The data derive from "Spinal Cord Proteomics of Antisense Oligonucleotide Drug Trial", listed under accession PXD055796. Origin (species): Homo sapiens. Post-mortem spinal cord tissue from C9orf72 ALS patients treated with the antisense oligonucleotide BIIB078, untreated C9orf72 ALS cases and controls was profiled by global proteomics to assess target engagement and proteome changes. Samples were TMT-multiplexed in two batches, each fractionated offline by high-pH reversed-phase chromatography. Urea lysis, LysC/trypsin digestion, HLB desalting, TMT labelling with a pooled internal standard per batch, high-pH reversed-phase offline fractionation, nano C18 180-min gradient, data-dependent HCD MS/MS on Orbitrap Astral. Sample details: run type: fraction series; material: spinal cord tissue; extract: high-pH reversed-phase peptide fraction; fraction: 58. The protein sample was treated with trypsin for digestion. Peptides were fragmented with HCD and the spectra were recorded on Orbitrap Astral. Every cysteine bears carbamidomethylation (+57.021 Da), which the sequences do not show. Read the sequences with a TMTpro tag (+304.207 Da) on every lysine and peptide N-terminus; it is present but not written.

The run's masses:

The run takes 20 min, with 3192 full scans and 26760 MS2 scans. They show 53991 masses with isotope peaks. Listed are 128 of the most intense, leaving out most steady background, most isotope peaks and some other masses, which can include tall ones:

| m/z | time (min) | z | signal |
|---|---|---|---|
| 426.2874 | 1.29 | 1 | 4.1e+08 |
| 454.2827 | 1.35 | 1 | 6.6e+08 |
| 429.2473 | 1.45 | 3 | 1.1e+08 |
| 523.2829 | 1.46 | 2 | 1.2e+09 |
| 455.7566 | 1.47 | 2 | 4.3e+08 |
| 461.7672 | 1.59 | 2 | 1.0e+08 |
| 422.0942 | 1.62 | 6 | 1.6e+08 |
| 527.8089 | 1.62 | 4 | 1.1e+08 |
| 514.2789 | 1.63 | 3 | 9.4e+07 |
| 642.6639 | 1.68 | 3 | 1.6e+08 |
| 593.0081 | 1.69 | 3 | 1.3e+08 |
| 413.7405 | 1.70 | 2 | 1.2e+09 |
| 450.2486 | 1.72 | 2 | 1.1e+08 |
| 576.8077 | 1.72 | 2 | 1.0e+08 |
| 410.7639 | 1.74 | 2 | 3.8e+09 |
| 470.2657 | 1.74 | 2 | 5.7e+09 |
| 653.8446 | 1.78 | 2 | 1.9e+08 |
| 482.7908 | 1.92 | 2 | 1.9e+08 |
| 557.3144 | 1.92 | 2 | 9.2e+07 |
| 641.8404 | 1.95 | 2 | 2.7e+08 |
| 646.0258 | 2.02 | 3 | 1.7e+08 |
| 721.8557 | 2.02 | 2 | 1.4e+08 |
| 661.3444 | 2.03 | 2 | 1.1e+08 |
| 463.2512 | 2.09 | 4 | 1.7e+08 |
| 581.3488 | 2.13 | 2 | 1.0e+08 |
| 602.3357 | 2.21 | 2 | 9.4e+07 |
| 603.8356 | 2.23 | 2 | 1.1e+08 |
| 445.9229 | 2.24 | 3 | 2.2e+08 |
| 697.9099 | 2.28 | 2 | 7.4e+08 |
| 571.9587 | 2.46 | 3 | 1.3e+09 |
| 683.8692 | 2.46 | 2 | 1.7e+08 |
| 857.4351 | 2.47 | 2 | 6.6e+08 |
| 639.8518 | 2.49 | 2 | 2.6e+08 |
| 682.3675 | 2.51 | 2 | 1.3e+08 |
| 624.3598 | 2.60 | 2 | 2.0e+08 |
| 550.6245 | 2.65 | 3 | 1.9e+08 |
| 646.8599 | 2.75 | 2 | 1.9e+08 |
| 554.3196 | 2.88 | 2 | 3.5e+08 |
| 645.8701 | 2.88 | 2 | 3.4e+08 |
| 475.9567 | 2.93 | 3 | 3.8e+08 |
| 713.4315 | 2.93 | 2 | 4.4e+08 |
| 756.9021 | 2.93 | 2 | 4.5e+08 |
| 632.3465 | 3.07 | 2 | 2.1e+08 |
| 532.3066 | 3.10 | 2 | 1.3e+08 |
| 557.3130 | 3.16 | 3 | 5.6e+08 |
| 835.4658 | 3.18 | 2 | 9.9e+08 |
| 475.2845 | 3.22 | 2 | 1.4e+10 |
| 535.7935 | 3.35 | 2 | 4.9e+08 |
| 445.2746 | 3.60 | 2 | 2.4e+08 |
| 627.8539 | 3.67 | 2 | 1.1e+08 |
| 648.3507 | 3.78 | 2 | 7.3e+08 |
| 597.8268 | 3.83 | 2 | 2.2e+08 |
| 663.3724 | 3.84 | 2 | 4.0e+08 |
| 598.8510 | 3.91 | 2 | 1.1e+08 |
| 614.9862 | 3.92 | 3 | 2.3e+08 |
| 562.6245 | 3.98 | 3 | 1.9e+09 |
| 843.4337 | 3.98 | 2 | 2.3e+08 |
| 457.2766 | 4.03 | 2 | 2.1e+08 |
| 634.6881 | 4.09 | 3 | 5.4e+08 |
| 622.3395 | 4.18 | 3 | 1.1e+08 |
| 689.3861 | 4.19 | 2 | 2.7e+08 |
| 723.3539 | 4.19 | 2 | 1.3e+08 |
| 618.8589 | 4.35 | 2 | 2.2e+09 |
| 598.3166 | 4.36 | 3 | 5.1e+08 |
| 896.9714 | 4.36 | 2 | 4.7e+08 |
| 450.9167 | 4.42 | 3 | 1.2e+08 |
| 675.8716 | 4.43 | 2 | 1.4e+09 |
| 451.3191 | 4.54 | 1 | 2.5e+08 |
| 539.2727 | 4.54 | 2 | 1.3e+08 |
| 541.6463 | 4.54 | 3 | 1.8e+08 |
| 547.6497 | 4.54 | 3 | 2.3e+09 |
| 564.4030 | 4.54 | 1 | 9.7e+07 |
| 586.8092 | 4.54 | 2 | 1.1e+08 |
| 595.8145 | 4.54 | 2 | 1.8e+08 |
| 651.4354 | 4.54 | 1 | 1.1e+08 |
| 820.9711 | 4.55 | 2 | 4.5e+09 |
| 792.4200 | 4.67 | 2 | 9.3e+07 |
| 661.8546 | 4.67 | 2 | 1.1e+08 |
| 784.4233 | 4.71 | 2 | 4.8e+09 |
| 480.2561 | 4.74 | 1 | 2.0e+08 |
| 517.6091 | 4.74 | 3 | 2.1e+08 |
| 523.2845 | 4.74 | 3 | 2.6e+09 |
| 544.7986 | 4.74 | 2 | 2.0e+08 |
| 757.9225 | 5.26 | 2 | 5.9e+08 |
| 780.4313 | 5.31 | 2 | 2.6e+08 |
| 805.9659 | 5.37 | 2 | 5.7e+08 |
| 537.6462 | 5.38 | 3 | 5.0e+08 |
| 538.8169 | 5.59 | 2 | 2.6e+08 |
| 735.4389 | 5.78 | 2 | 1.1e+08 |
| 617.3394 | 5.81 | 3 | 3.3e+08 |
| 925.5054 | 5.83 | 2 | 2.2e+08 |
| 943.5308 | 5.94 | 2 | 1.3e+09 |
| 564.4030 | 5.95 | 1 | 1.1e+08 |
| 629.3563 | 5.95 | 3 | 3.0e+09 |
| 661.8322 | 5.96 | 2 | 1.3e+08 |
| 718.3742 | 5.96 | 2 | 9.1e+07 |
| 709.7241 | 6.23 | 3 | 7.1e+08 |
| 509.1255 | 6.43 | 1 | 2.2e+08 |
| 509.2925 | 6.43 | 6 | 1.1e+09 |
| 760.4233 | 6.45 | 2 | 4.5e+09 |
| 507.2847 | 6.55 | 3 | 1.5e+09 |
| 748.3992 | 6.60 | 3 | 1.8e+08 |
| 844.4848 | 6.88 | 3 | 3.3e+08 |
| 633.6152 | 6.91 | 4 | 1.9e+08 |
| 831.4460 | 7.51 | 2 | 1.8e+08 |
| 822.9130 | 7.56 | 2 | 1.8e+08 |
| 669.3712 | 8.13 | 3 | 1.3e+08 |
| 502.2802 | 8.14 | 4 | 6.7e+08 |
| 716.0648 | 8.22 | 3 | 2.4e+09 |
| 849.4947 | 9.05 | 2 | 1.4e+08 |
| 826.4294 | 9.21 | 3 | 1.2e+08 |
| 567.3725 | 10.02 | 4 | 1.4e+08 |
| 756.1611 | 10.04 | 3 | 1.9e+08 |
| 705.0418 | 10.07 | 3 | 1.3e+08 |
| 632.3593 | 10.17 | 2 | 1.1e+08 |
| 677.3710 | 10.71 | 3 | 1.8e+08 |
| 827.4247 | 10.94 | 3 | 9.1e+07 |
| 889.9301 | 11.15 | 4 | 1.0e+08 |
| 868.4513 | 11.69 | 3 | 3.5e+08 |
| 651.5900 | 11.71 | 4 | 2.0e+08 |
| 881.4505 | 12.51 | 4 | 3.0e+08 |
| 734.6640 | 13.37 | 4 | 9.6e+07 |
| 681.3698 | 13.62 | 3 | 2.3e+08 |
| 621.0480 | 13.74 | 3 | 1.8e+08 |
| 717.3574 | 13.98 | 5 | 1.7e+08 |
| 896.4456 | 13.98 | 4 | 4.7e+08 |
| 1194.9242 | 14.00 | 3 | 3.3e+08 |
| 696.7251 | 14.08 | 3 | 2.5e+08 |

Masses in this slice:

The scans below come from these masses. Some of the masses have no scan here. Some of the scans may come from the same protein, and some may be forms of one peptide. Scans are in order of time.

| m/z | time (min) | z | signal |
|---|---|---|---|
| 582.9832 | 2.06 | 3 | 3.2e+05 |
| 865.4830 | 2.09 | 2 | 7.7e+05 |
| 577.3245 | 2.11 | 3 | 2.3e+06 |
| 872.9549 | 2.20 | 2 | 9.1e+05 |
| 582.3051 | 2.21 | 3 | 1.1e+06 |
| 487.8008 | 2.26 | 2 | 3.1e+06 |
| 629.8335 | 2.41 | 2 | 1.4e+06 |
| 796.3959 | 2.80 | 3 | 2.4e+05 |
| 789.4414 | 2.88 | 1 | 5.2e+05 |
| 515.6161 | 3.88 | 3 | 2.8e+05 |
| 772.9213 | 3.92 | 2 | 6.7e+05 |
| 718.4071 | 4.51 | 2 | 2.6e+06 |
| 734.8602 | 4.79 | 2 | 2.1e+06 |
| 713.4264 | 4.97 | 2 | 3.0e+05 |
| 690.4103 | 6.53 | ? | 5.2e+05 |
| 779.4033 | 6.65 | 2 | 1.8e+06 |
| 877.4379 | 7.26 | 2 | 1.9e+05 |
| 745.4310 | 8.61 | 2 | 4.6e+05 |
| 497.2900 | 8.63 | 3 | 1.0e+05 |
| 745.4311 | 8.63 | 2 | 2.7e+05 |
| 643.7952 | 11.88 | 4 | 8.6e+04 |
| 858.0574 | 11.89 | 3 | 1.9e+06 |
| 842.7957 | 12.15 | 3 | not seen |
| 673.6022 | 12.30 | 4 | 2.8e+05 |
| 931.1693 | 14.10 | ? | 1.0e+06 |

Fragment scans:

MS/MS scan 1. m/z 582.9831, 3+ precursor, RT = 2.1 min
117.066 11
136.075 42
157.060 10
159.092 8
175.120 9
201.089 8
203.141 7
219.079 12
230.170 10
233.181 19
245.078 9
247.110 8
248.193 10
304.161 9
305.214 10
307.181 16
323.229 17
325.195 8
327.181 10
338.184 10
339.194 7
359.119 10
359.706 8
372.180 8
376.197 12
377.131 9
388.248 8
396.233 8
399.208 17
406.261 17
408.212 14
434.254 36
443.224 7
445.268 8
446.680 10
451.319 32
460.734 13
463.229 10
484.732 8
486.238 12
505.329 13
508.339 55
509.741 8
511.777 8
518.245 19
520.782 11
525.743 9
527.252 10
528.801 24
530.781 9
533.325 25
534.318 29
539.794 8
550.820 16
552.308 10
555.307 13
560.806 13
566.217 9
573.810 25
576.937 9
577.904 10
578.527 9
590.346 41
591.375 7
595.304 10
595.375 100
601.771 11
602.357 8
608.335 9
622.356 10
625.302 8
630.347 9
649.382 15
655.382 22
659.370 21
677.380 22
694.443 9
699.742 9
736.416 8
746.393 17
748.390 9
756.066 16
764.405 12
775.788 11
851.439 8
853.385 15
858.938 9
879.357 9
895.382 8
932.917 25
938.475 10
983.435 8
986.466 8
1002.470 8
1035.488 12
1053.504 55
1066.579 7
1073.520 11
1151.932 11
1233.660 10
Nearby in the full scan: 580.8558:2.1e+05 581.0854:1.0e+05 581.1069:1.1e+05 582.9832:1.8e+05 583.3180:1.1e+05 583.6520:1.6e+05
Assignment: EVGSSSSDVSGK
Probability correct: 99%
Competing matches: none
From: Calmodulin-regulated spectrin-associated protein 1 (CAMSAP1, Q5T5Y3)
What each peak is: 305.21 tag ion, 377.13 int. SSSD, 396.23 y5-H2O(2+), 406.26 a1, 434.25 b1, 451.32 y1, 505.33 a2, 508.34 y2, 533.33 b2, 590.35 b3, 595.38 y3, 649.38 a4, 659.37 b4-H2O, 677.38 b4, 694.44 y4, 736.42 a5, 746.39 b5-H2O, 764.41 b5, 851.44 b6, 938.48 b7, 1035.49 b8-H2O, 1053.50 b8

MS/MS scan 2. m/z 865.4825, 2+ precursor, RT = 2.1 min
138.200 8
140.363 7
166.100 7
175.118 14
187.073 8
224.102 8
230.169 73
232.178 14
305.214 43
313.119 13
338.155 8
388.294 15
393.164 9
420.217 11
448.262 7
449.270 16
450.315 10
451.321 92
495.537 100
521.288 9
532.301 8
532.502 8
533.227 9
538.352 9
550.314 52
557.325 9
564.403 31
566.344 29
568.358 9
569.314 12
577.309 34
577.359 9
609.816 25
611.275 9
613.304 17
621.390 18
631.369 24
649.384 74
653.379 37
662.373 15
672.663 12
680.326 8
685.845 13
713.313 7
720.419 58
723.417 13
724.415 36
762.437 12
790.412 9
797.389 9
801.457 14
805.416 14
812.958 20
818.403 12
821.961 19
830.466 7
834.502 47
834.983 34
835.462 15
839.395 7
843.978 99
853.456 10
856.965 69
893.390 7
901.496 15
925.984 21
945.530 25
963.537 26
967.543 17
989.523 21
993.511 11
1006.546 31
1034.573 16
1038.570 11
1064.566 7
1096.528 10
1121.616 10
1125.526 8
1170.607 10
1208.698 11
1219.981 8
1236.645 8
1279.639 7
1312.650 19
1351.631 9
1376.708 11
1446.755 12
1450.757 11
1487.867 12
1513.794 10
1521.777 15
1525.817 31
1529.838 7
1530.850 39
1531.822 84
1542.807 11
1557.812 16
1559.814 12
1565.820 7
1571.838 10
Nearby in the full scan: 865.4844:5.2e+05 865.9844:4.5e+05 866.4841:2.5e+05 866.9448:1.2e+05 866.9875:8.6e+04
Assignment: GSTVAR[Deamidated]EASDK
Probability correct: 90%
Competing matches: none
From: Phosphatidylinositol 5-phosphate 4-kinase type-2 alpha (PIP4K2A, P48426) (or a close relative)
What each peak is: 305.21 tag ion, 449.27 b2, 451.32 y1, 532.30 b3-H2O, 550.31 b3, 566.34 y2, 621.39 a4, 631.37 b4-H2O, 649.38 b4, 653.38 y3, 720.42 b5, 724.42 y4, 853.46 y5, 856.97 precursor-NH3(2+), 989.52 b7-NH3, 993.51 y6-NH3, 1006.55 b7, 1064.57 y7-NH3, 1279.64 b10

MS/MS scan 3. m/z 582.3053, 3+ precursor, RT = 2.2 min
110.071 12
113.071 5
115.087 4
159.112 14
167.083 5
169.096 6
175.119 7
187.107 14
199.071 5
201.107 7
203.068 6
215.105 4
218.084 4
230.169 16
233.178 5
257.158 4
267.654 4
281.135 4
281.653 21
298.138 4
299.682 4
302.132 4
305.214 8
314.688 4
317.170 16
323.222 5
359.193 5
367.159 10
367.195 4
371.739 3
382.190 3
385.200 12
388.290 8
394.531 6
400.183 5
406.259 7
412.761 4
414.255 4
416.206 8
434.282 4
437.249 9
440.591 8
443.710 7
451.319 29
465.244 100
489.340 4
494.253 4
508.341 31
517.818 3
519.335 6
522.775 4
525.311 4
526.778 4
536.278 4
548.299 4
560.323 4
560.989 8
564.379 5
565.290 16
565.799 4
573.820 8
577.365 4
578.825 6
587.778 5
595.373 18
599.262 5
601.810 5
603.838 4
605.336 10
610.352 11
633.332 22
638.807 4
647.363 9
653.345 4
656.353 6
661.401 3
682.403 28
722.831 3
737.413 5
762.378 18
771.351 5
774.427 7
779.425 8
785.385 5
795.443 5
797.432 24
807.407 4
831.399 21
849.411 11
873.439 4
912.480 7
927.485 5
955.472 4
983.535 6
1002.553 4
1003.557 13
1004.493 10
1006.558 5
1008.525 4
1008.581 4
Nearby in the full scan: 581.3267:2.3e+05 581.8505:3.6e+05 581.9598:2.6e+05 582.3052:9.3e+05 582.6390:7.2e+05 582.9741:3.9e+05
Assignment: CPAESVDSSGK
Probability correct: 99%
Competing matches: none
From: Ankycorbin (RAI14, Q9P0K7)
What each peak is: 298.14 int. PAE, 302.13 int. SVD, 305.21 tag ion, 437.25 a1, 451.32 y1, 465.24 b1, 508.34 y2, 577.37 y3-H2O, 595.37 y3, 599.26 int. PAESVD, 605.34 a3, 633.33 b3, 682.40 y4, 762.38 b4, 779.43 y5-H2O, 797.43 y5, 831.40 b5-H2O, 849.41 b5, 983.54 y7

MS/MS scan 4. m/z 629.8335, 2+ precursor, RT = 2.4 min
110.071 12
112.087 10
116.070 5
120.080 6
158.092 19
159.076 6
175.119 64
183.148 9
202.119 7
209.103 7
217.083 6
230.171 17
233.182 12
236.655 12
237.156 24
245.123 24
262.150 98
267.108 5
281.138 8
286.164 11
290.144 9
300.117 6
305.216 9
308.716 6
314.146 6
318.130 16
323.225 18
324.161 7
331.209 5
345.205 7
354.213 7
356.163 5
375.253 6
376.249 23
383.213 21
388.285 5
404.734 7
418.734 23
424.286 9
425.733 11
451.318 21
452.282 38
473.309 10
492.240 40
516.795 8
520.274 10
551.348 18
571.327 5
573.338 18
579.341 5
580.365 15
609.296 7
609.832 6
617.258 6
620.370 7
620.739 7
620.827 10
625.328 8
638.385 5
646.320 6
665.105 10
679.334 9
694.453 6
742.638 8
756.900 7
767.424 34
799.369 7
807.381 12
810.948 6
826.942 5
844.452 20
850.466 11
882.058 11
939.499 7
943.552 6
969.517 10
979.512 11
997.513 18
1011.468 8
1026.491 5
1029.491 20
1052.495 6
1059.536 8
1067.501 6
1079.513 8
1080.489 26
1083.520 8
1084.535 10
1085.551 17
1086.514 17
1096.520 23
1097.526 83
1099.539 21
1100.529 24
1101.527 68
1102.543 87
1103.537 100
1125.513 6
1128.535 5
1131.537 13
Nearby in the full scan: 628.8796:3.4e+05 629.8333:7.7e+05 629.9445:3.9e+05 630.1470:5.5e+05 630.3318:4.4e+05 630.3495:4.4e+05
Assignment: FVSETESR
Probability correct: 98%
Competing matches: none
From: Fibrinogen alpha chain (FGA, P02671)
What each peak is: 112.09 imm(R-NH3), 120.08 imm(F), 158.09 y1-NH3, 175.12 y1, 245.12 y2-NH3, 262.15 y2, 300.12 int. SET-H2O, 305.22 tag ion, 318.13 int. SET, 424.29 a1, 452.28 b1, 492.24 y4, 551.35 b2, 620.37 b3-H2O, 620.83 precursor-H2O(2+), 638.39 b3, 767.42 b4, 807.38 y7, 850.47 b5-H2O, 969.52 a6, 979.51 b6-H2O, 997.51 b6

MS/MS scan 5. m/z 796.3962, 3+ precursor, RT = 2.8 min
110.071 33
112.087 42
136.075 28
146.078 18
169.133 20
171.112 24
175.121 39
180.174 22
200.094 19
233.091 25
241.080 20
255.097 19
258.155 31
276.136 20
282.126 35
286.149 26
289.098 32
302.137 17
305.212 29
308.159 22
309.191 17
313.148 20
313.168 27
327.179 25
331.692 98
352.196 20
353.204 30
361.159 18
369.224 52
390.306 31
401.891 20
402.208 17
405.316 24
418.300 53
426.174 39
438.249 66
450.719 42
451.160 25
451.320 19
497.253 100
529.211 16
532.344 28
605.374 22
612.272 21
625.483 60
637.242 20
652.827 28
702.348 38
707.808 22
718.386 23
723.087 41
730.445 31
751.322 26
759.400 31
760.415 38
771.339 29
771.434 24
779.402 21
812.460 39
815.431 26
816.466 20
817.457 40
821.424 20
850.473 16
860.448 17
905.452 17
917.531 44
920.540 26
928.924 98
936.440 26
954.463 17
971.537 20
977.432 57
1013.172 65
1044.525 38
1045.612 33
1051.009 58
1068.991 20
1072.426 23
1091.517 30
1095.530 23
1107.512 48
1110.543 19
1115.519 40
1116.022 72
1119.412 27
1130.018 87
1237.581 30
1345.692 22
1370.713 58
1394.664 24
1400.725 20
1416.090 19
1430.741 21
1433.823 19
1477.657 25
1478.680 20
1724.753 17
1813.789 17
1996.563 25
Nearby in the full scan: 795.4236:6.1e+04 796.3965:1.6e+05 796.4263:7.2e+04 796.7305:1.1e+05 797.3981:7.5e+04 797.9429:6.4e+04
Assignment: LNPTYEEQDCGPPGRPPR
Probability correct: 90%
Competing matches: none
From: SH2 domain-containing protein 5 (SH2D5, Q6ZV89)
What each peak is: 112.09 imm(R-NH3), 136.08 imm(Y), 175.12 y1, 331.69 y6-NH3(2+), 352.20 y3-NH3, 369.22 y3, 390.31 a1, 418.30 b1, 497.25 y9(2+), 532.34 b2, 730.45 b4, 1091.52 y10-NH3, 1394.66 b9, 1477.66 y13-NH3

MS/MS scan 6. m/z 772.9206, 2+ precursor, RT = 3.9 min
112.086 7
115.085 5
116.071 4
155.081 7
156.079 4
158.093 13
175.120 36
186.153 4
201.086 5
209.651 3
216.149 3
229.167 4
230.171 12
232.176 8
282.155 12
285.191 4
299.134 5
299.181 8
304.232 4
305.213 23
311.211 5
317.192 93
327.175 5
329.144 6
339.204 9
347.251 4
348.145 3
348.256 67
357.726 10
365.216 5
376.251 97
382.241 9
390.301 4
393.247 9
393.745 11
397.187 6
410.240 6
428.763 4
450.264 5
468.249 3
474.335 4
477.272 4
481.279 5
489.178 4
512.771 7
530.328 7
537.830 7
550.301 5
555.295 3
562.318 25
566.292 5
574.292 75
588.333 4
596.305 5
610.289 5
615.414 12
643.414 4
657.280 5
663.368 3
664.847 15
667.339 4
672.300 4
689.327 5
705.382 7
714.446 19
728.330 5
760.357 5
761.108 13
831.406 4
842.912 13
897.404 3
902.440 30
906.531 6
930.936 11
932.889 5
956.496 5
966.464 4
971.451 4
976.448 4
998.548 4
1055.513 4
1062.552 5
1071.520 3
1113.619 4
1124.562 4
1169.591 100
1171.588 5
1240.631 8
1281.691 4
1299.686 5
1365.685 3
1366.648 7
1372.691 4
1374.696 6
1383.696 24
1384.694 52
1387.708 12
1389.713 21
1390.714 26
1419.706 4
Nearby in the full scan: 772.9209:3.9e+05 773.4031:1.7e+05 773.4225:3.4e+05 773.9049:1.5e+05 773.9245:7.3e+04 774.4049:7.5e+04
Assignment: APGLAAADAADAAR
Probability correct: 99%
Competing matches: none
From: Membrane-associated guanylate kinase, WW and PDZ domain-containing protein 2 (MAGI2, Q86UL8)
What each peak is: 112.09 imm(R-NH3), 155.08 int. PG, 158.09 y1-NH3, 175.12 y1, 299.18 y3-H2O, 305.21 tag ion, 317.19 y3, 329.14 int. AAAD, 339.20 int. PGLA, 348.26 a1, 376.25 b1, 410.24 int. PGLAA, 481.28 int. PGLAAA, 530.33 b3, 574.29 y6, 615.41 a4, 643.41 b4, 672.30 y7-NH3, 689.33 y7, 714.45 b5, 760.36 y8, 831.41 y9, 902.44 y10, 1055.51 y12-NH3, 1113.62 b10, 1169.59 y13, 1281.69 b12-H2O, 1299.69 b12

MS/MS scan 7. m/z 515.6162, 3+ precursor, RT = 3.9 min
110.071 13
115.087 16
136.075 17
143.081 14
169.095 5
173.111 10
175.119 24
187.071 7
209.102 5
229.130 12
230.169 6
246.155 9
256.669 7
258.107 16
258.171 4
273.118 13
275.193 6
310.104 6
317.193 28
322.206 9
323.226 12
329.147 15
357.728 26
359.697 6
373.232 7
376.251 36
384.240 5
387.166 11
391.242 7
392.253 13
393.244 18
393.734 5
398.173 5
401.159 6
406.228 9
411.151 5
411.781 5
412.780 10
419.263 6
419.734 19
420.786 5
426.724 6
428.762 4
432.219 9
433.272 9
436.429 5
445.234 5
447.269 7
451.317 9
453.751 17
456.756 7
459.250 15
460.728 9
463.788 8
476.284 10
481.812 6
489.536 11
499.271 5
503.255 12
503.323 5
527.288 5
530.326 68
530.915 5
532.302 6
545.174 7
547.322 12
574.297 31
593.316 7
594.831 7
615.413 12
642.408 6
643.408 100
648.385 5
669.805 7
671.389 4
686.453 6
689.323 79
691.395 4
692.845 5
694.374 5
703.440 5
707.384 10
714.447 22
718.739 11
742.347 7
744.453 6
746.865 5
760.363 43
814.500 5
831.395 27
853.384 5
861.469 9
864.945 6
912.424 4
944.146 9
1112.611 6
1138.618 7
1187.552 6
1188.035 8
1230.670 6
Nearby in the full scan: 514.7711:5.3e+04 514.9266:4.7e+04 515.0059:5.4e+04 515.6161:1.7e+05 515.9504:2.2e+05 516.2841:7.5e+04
The same neutral mass as scan 6, in a different charge state and at about the same time. Recurring here: that scan's b4, b5, y1, y3, y6, y7, y8 and y9.
Assignment: APGLAAADAADAAR
Probability correct: 99%
Competing matches: none
From: Membrane-associated guanylate kinase, WW and PDZ domain-containing protein 2 (MAGI2, Q86UL8)
What each peak is: 115.09 int. AA-CO, 143.08 int. AA, 175.12 y1, 187.07 int. AD, 229.13 y2-NH3, 246.16 y2, 258.11 int. AAD, 317.19 y3, 329.15 int. AAAD, 376.25 b1, 432.22 y4, 503.26 y5, 530.33 b3, 574.30 y6, 615.41 a4, 643.41 b4, 686.45 a5, 689.32 y7, 714.45 b5, 742.35 y8-H2O, 760.36 y8, 831.40 y9

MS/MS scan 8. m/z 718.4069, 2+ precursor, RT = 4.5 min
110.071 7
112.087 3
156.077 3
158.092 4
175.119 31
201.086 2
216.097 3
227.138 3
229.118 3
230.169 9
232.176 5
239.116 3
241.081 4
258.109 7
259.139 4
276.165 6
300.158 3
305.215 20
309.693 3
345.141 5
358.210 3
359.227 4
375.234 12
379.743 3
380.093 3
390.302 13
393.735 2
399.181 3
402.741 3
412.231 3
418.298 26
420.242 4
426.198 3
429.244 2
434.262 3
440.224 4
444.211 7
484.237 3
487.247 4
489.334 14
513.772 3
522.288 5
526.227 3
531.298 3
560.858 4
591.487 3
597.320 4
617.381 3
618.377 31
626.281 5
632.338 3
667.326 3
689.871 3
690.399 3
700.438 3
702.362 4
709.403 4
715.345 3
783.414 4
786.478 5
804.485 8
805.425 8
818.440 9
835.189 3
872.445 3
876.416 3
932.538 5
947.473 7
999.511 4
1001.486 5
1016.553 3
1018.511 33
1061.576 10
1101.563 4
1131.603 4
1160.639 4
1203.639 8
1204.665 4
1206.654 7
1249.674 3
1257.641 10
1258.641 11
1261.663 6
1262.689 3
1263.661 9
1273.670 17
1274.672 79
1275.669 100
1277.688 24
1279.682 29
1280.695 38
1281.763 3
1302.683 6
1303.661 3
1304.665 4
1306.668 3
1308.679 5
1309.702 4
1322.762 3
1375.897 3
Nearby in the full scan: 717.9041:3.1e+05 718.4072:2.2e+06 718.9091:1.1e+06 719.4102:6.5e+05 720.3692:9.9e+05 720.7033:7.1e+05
Assignment: IAEVSQEVTR
Probability correct: 99%
Competing matches: none
From: Syntaxin-binding protein 1 (STXBP1, P61764)
What each peak is: 112.09 imm(R-NH3), 158.09 y1-NH3, 175.12 y1, 259.14 y2-NH3, 276.17 y2, 305.22 tag ion, 345.14 int. SQE, 358.21 y3-NH3, 375.23 y3, 390.30 a1, 418.30 b1, 444.21 int. EVSQ, 487.25 y4-NH3, 489.33 b2, 618.38 b3, 632.34 y5, 709.40 precursor-H2O(2+), 786.48 b5-H2O, 804.49 b5, 818.44 y7, 932.54 b6, 947.47 y8, 1001.49 y9-NH3, 1018.51 y9, 1061.58 b7, 1160.64 b8

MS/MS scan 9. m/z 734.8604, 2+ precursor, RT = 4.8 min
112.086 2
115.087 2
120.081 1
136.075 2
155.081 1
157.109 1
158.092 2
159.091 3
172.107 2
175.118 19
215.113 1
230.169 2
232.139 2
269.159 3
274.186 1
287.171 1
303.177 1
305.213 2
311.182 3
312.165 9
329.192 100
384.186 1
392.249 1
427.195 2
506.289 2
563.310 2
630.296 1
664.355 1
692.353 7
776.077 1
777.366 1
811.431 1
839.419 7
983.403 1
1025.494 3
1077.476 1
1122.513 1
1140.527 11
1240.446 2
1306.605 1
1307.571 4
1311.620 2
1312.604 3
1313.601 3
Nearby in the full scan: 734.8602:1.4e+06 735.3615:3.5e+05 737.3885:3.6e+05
Assignment: SNGEFWDPGR
Probability correct: 99%
Competing matches: none
From: CD109 antigen (CD109, Q6YHK3)
What each peak is: 112.09 imm(R-NH3), 120.08 imm(F), 155.08 int. PG, 157.11 y1-H2O, 158.09 y1-NH3, 159.09 imm(W), 175.12 y1, 215.11 y2-NH3, 232.14 y2, 305.21 tag ion, 311.18 y3-H2O, 312.17 y3-NH3, 329.19 y3, 392.25 b1, 427.20 y4-NH3, 506.29 b2, 563.31 b3, 630.30 y5, 664.36 a4, 692.35 b4, 777.37 y6, 839.42 b5, 1025.49 b6, 1077.48 y9, 1122.51 b7-H2O, 1140.53 b7

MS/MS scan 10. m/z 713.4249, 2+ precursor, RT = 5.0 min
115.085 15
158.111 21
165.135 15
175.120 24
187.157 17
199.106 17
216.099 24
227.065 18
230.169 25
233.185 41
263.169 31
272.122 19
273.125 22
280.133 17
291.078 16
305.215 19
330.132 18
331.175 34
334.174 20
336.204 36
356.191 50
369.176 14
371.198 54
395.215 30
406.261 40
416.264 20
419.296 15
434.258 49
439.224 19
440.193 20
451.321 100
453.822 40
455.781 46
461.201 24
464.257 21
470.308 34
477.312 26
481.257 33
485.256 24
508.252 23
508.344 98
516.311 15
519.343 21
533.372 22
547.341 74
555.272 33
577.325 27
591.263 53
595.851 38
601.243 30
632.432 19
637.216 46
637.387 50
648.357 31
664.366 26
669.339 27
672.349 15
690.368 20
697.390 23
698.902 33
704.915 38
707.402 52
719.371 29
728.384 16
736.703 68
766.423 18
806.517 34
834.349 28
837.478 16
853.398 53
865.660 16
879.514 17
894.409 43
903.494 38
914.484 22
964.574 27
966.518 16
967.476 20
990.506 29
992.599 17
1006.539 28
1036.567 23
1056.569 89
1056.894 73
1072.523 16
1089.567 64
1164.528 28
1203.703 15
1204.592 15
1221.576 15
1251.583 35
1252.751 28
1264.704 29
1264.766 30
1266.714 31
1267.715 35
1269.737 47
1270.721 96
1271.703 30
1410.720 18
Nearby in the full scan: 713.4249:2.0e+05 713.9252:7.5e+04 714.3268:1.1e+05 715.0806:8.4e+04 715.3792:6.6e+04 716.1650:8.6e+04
Assignment: ELLEEGK
Probability correct: 99%
Competing matches: none
From: Leukocyte receptor cluster member 1 (LENG1, Q96BZ8)
What each peak is: 305.22 tag ion, 406.26 a1, 434.26 b1, 451.32 y1, 508.34 y2, 519.34 a2, 547.34 b2, 632.43 a3, 637.39 y3, 704.92 precursor-NH3(2+), 766.42 y4, 879.51 y5, 992.60 y6

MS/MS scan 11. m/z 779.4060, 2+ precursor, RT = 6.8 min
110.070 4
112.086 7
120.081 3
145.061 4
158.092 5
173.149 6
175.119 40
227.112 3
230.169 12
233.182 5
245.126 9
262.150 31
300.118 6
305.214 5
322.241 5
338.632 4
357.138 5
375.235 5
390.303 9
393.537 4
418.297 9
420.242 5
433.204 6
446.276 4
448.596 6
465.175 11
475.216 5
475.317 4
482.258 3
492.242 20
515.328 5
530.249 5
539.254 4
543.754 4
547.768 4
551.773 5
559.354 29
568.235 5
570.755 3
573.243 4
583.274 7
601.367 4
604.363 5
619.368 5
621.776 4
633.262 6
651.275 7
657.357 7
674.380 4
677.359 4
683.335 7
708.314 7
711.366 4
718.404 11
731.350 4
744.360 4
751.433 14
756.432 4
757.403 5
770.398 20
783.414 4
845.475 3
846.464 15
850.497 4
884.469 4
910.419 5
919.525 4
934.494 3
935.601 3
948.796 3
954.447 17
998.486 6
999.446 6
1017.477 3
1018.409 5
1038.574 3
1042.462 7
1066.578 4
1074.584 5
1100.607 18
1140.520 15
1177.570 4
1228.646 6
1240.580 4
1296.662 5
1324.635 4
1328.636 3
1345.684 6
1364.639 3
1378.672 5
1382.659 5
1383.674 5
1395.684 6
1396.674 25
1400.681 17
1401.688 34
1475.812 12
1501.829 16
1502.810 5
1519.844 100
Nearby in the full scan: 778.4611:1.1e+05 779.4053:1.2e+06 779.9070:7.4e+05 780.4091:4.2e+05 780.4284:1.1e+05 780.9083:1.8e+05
Compared with scan 4, the neutral mass is about 299.14 Da heavier. Shared peaks include that scan's y1, y2 and y4. Shifted by that mass: scan 4's b1 to 751.43 (b4 here), b2 to 850.50 (b5 here), b4 to 1066.58 (b7 here), b6 to 1296.66 (b9 here).
Assignment: LGEFVSETESR
Probability correct: 99%
Competing matches: none
From: Fibrinogen alpha chain (FGA, P02671)
What each peak is: 112.09 imm(R-NH3), 120.08 imm(F), 158.09 y1-NH3, 175.12 y1, 245.13 y2-NH3, 262.15 y2, 305.21 tag ion, 390.30 a1, 418.30 b1, 433.20 int. GEFV, 475.22 y4-NH3, 475.32 b2, 492.24 y4, 570.76 y10(2+), 604.36 b3, 708.31 y6, 751.43 b4, 770.40 precursor-H2O(2+), 850.50 b5, 919.53 b6-H2O, 954.45 y8, 1038.57 a7, 1066.58 b7, 1140.52 y10, 1296.66 b9, 1383.67 b10

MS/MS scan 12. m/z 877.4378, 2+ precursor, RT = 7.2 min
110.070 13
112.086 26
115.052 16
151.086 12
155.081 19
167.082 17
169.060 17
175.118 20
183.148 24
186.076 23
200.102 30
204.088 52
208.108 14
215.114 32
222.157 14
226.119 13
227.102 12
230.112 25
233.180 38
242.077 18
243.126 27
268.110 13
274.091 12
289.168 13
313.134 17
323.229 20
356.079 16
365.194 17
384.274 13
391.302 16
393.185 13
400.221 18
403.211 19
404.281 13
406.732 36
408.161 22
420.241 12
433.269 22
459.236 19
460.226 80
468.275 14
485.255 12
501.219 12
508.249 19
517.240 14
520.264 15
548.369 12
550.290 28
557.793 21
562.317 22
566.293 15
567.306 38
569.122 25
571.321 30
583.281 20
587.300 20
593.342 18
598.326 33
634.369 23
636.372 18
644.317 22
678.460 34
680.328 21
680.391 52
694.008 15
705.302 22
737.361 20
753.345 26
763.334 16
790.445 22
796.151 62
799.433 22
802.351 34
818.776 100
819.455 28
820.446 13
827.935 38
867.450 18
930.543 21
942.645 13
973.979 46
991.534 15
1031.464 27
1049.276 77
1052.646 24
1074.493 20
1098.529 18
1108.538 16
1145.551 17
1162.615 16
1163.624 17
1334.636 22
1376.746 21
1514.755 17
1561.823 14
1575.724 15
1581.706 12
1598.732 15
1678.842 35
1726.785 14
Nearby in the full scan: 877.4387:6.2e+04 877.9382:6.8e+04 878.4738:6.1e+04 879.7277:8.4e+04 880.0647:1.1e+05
Assignment: DFLPVDTSN[Deamidated]NNGR
Probability correct: 55%
Competing matches: none
From: Receptor-type tyrosine-protein phosphatase delta (PTPRD, P23468), if the peptide is right
What each peak is: 112.09 imm(R-NH3), 175.12 y1, 215.11 y2-NH3, 420.24 b1, 460.23 y4, 567.31 b2, 680.39 b3, 763.33 y7, 991.53 b6, 1074.49 y10, 1334.64 y12

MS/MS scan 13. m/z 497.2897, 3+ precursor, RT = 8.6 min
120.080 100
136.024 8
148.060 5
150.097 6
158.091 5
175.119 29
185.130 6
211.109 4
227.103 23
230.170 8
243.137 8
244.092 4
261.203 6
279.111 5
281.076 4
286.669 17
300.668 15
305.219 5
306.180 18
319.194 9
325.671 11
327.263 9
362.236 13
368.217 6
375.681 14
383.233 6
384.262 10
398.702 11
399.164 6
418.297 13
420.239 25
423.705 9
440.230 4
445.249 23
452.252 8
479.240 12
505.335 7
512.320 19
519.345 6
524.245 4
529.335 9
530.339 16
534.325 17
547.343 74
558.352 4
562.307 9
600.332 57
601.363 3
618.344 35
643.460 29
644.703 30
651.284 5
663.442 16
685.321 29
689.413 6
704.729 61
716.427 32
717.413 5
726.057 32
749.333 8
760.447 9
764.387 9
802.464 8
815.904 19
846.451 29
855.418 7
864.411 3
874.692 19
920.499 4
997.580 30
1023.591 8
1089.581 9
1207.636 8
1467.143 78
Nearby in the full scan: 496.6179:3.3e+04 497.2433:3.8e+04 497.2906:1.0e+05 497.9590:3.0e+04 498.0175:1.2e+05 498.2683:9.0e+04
Assignment: LEVNEAELLR
Probability correct: 99%
Competing matches: none
From: Caveolae-associated protein 1 (CAVIN1, Q6NZI2)
What each peak is: 158.09 y1-NH3, 175.12 y1, 384.26 y3-NH3, 418.30 b1, 512.32 y4-H2O, 519.35 a2, 529.34 b2-H2O, 530.34 y4, 547.34 b2, 601.36 y5, 760.45 b4, 1089.58 b7

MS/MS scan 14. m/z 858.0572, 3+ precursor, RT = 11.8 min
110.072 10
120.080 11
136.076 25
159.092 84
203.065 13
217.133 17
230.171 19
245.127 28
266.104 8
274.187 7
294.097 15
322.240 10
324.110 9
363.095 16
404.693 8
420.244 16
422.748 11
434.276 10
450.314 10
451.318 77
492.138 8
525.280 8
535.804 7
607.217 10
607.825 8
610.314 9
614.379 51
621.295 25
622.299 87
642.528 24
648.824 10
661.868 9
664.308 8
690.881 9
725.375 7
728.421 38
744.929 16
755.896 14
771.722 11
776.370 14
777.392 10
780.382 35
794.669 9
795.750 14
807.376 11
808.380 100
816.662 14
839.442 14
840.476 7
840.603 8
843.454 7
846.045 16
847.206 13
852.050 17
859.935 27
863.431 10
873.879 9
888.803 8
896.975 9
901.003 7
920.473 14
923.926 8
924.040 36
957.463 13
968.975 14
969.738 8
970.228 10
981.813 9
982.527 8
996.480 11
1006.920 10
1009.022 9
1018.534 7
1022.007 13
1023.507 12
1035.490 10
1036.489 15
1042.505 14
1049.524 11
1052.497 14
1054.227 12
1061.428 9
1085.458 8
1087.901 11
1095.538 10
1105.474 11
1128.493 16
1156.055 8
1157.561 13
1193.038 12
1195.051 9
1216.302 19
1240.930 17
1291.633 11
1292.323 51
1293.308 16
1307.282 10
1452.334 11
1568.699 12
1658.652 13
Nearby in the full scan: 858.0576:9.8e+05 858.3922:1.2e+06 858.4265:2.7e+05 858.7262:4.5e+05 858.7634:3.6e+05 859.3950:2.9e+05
Assignment: DSDWPFCSDEDWNYK
Probability correct: 99%
Competing matches: none
From: Fibrinogen alpha chain (FGA, P02671)
What each peak is: 120.08 imm(F), 136.08 imm(Y), 159.09 imm(W), 363.10 int. CSD, 420.24 b1, 451.32 y1, 492.14 int. CSDE, 607.22 int. PFCSD, 614.38 y2, 622.30 b3, 728.42 y3, 780.38 a4, 808.38 b4, 852.05 precursor-H2O(3+), 873.88 y11-H2O(2+), 1052.50 b6, 1658.65 b11

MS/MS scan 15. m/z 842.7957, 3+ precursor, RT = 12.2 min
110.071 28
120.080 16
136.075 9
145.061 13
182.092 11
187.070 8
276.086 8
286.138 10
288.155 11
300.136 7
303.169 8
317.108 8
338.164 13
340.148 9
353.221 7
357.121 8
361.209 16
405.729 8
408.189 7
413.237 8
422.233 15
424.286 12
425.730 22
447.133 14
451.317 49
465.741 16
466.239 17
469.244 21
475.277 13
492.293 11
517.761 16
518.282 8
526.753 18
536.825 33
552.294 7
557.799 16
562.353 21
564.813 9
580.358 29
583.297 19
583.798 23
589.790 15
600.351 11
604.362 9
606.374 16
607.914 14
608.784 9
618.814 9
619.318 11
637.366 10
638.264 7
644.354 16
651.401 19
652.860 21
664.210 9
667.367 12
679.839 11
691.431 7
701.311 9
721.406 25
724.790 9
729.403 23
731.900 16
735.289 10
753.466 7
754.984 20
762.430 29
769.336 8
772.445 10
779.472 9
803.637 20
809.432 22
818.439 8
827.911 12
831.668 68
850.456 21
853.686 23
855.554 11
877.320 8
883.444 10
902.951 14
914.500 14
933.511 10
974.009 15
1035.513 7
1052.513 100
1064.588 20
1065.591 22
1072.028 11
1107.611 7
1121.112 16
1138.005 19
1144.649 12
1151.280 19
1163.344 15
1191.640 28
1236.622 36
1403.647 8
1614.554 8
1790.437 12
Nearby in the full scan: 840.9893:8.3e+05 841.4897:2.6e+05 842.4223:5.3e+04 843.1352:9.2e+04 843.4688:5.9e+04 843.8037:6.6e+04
Assignment: STIN[Deamidated]ESDIAILGEVQAEK
Probability correct: 99%
Competing matches: none
From: ABC-type organic anion transporter ABCA8 (ABCA8, O94911)
What each peak is: 286.14 int. GEV, 413.24 int. DIAI, 447.13 int. N[Deamidated]ESD, 451.32 y1, 475.28 b2-H2O, 562.35 y2-H2O, 580.36 y2, 606.37 b3, 637.37 y9-NH3(2+), 651.40 y3, 721.41 b4, 762.43 y4-NH3, 779.47 y4, 850.46 b5, 1052.51 b7, 1064.59 y7, 1065.59 y7+i, 1236.62 b9

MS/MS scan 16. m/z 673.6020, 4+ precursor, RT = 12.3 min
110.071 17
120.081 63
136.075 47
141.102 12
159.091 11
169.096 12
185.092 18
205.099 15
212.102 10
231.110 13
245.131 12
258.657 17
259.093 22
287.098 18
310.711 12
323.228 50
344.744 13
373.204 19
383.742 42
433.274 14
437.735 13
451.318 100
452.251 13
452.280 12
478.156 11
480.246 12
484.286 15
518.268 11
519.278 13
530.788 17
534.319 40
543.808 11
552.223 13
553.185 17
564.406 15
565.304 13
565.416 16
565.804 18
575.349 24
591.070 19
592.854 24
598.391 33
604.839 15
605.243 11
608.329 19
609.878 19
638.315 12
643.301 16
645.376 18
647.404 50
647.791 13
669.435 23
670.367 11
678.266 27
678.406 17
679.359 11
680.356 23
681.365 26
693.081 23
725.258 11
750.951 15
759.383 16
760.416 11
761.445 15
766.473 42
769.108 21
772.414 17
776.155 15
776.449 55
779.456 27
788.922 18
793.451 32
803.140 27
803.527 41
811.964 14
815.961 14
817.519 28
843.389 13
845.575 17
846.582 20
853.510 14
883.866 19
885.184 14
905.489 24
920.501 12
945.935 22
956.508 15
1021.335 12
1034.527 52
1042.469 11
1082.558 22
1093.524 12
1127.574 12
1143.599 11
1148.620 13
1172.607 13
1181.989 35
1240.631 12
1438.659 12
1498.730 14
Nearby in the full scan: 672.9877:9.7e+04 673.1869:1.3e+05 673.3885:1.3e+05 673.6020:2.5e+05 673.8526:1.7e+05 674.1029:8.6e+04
Assignment: QTLEEELFGNNEESPAFK as its M+1 isotope
Probability correct: 98%
Competing matches: none
From: Rap1 GTPase-activating protein 2 (RAP1GAP2, Q684P5)
What each peak is: 120.08 imm(F), 383.74 y4(2+), 433.27 b1, 451.32 y1, 534.32 b2, 598.39 y2, 647.40 b3, 669.44 y3, 766.47 y4, 776.45 b4, 853.51 y5, 905.49 b5, 1034.53 b6

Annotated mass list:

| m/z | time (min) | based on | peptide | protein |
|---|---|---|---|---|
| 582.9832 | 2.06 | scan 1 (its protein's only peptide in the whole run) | EVGSSSSDVSGK | CAMSAP1 (rests on one peptide) |
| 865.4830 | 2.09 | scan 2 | GSTVAR[Deamidated]EASDK | PIP4K2A (or a close relative) |
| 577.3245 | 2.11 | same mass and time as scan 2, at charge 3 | GSTVAR[Deamidated]EASDK | PIP4K2A (or a close relative) |
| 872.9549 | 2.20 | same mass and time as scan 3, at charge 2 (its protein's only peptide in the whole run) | CPAESVDSSGK | RAI14 (rests on one peptide) |
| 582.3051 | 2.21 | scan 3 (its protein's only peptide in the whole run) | CPAESVDSSGK | RAI14 (rests on one peptide) |
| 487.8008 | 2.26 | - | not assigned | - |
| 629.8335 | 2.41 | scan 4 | FVSETESR | FGA |
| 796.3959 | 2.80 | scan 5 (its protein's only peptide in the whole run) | LNPTYEEQDCGPPGRPPR | SH2D5 (rests on one peptide) |
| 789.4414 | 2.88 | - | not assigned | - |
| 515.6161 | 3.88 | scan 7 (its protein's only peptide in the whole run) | APGLAAADAADAAR | MAGI2 (rests on one peptide) |
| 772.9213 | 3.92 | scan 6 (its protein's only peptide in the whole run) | APGLAAADAADAAR | MAGI2 (rests on one peptide) |
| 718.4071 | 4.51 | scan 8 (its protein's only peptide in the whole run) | IAEVSQEVTR | STXBP1 (rests on one peptide) |
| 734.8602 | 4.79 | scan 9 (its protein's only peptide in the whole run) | SNGEFWDPGR | CD109 (rests on one peptide) |
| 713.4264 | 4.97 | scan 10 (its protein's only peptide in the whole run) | ELLEEGK | LENG1 (rests on one peptide) |
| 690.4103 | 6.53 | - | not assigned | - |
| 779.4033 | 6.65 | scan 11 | LGEFVSETESR | FGA |
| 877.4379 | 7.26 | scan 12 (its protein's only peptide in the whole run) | DFLPVDTSN[Deamidated]NNGR (uncertain) | PTPRD, if the peptide is right (rests on one peptide) |
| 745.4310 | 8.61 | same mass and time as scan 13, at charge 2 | LEVNEAELLR | CAVIN1 |
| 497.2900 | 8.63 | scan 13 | LEVNEAELLR | CAVIN1 |
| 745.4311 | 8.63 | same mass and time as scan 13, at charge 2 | LEVNEAELLR | CAVIN1 |
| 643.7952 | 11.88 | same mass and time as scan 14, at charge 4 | DSDWPFCSDEDWNYK | FGA |
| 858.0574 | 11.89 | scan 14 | DSDWPFCSDEDWNYK | FGA |
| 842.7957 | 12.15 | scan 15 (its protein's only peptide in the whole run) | STIN[Deamidated]ESDIAILGEVQAEK | ABCA8 (rests on one peptide) |
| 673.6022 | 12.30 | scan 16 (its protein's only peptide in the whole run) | QTLEEELFGNNEESPAFK as its M+1 isotope | RAP1GAP2 (rests on one peptide) |
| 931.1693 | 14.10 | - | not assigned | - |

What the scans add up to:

- Scans 4, 11 and 14: 3 peptides of Fibrinogen alpha chain (FGA, P02671). These scans cover residues 49-63 and 537-547 of its 866 residues.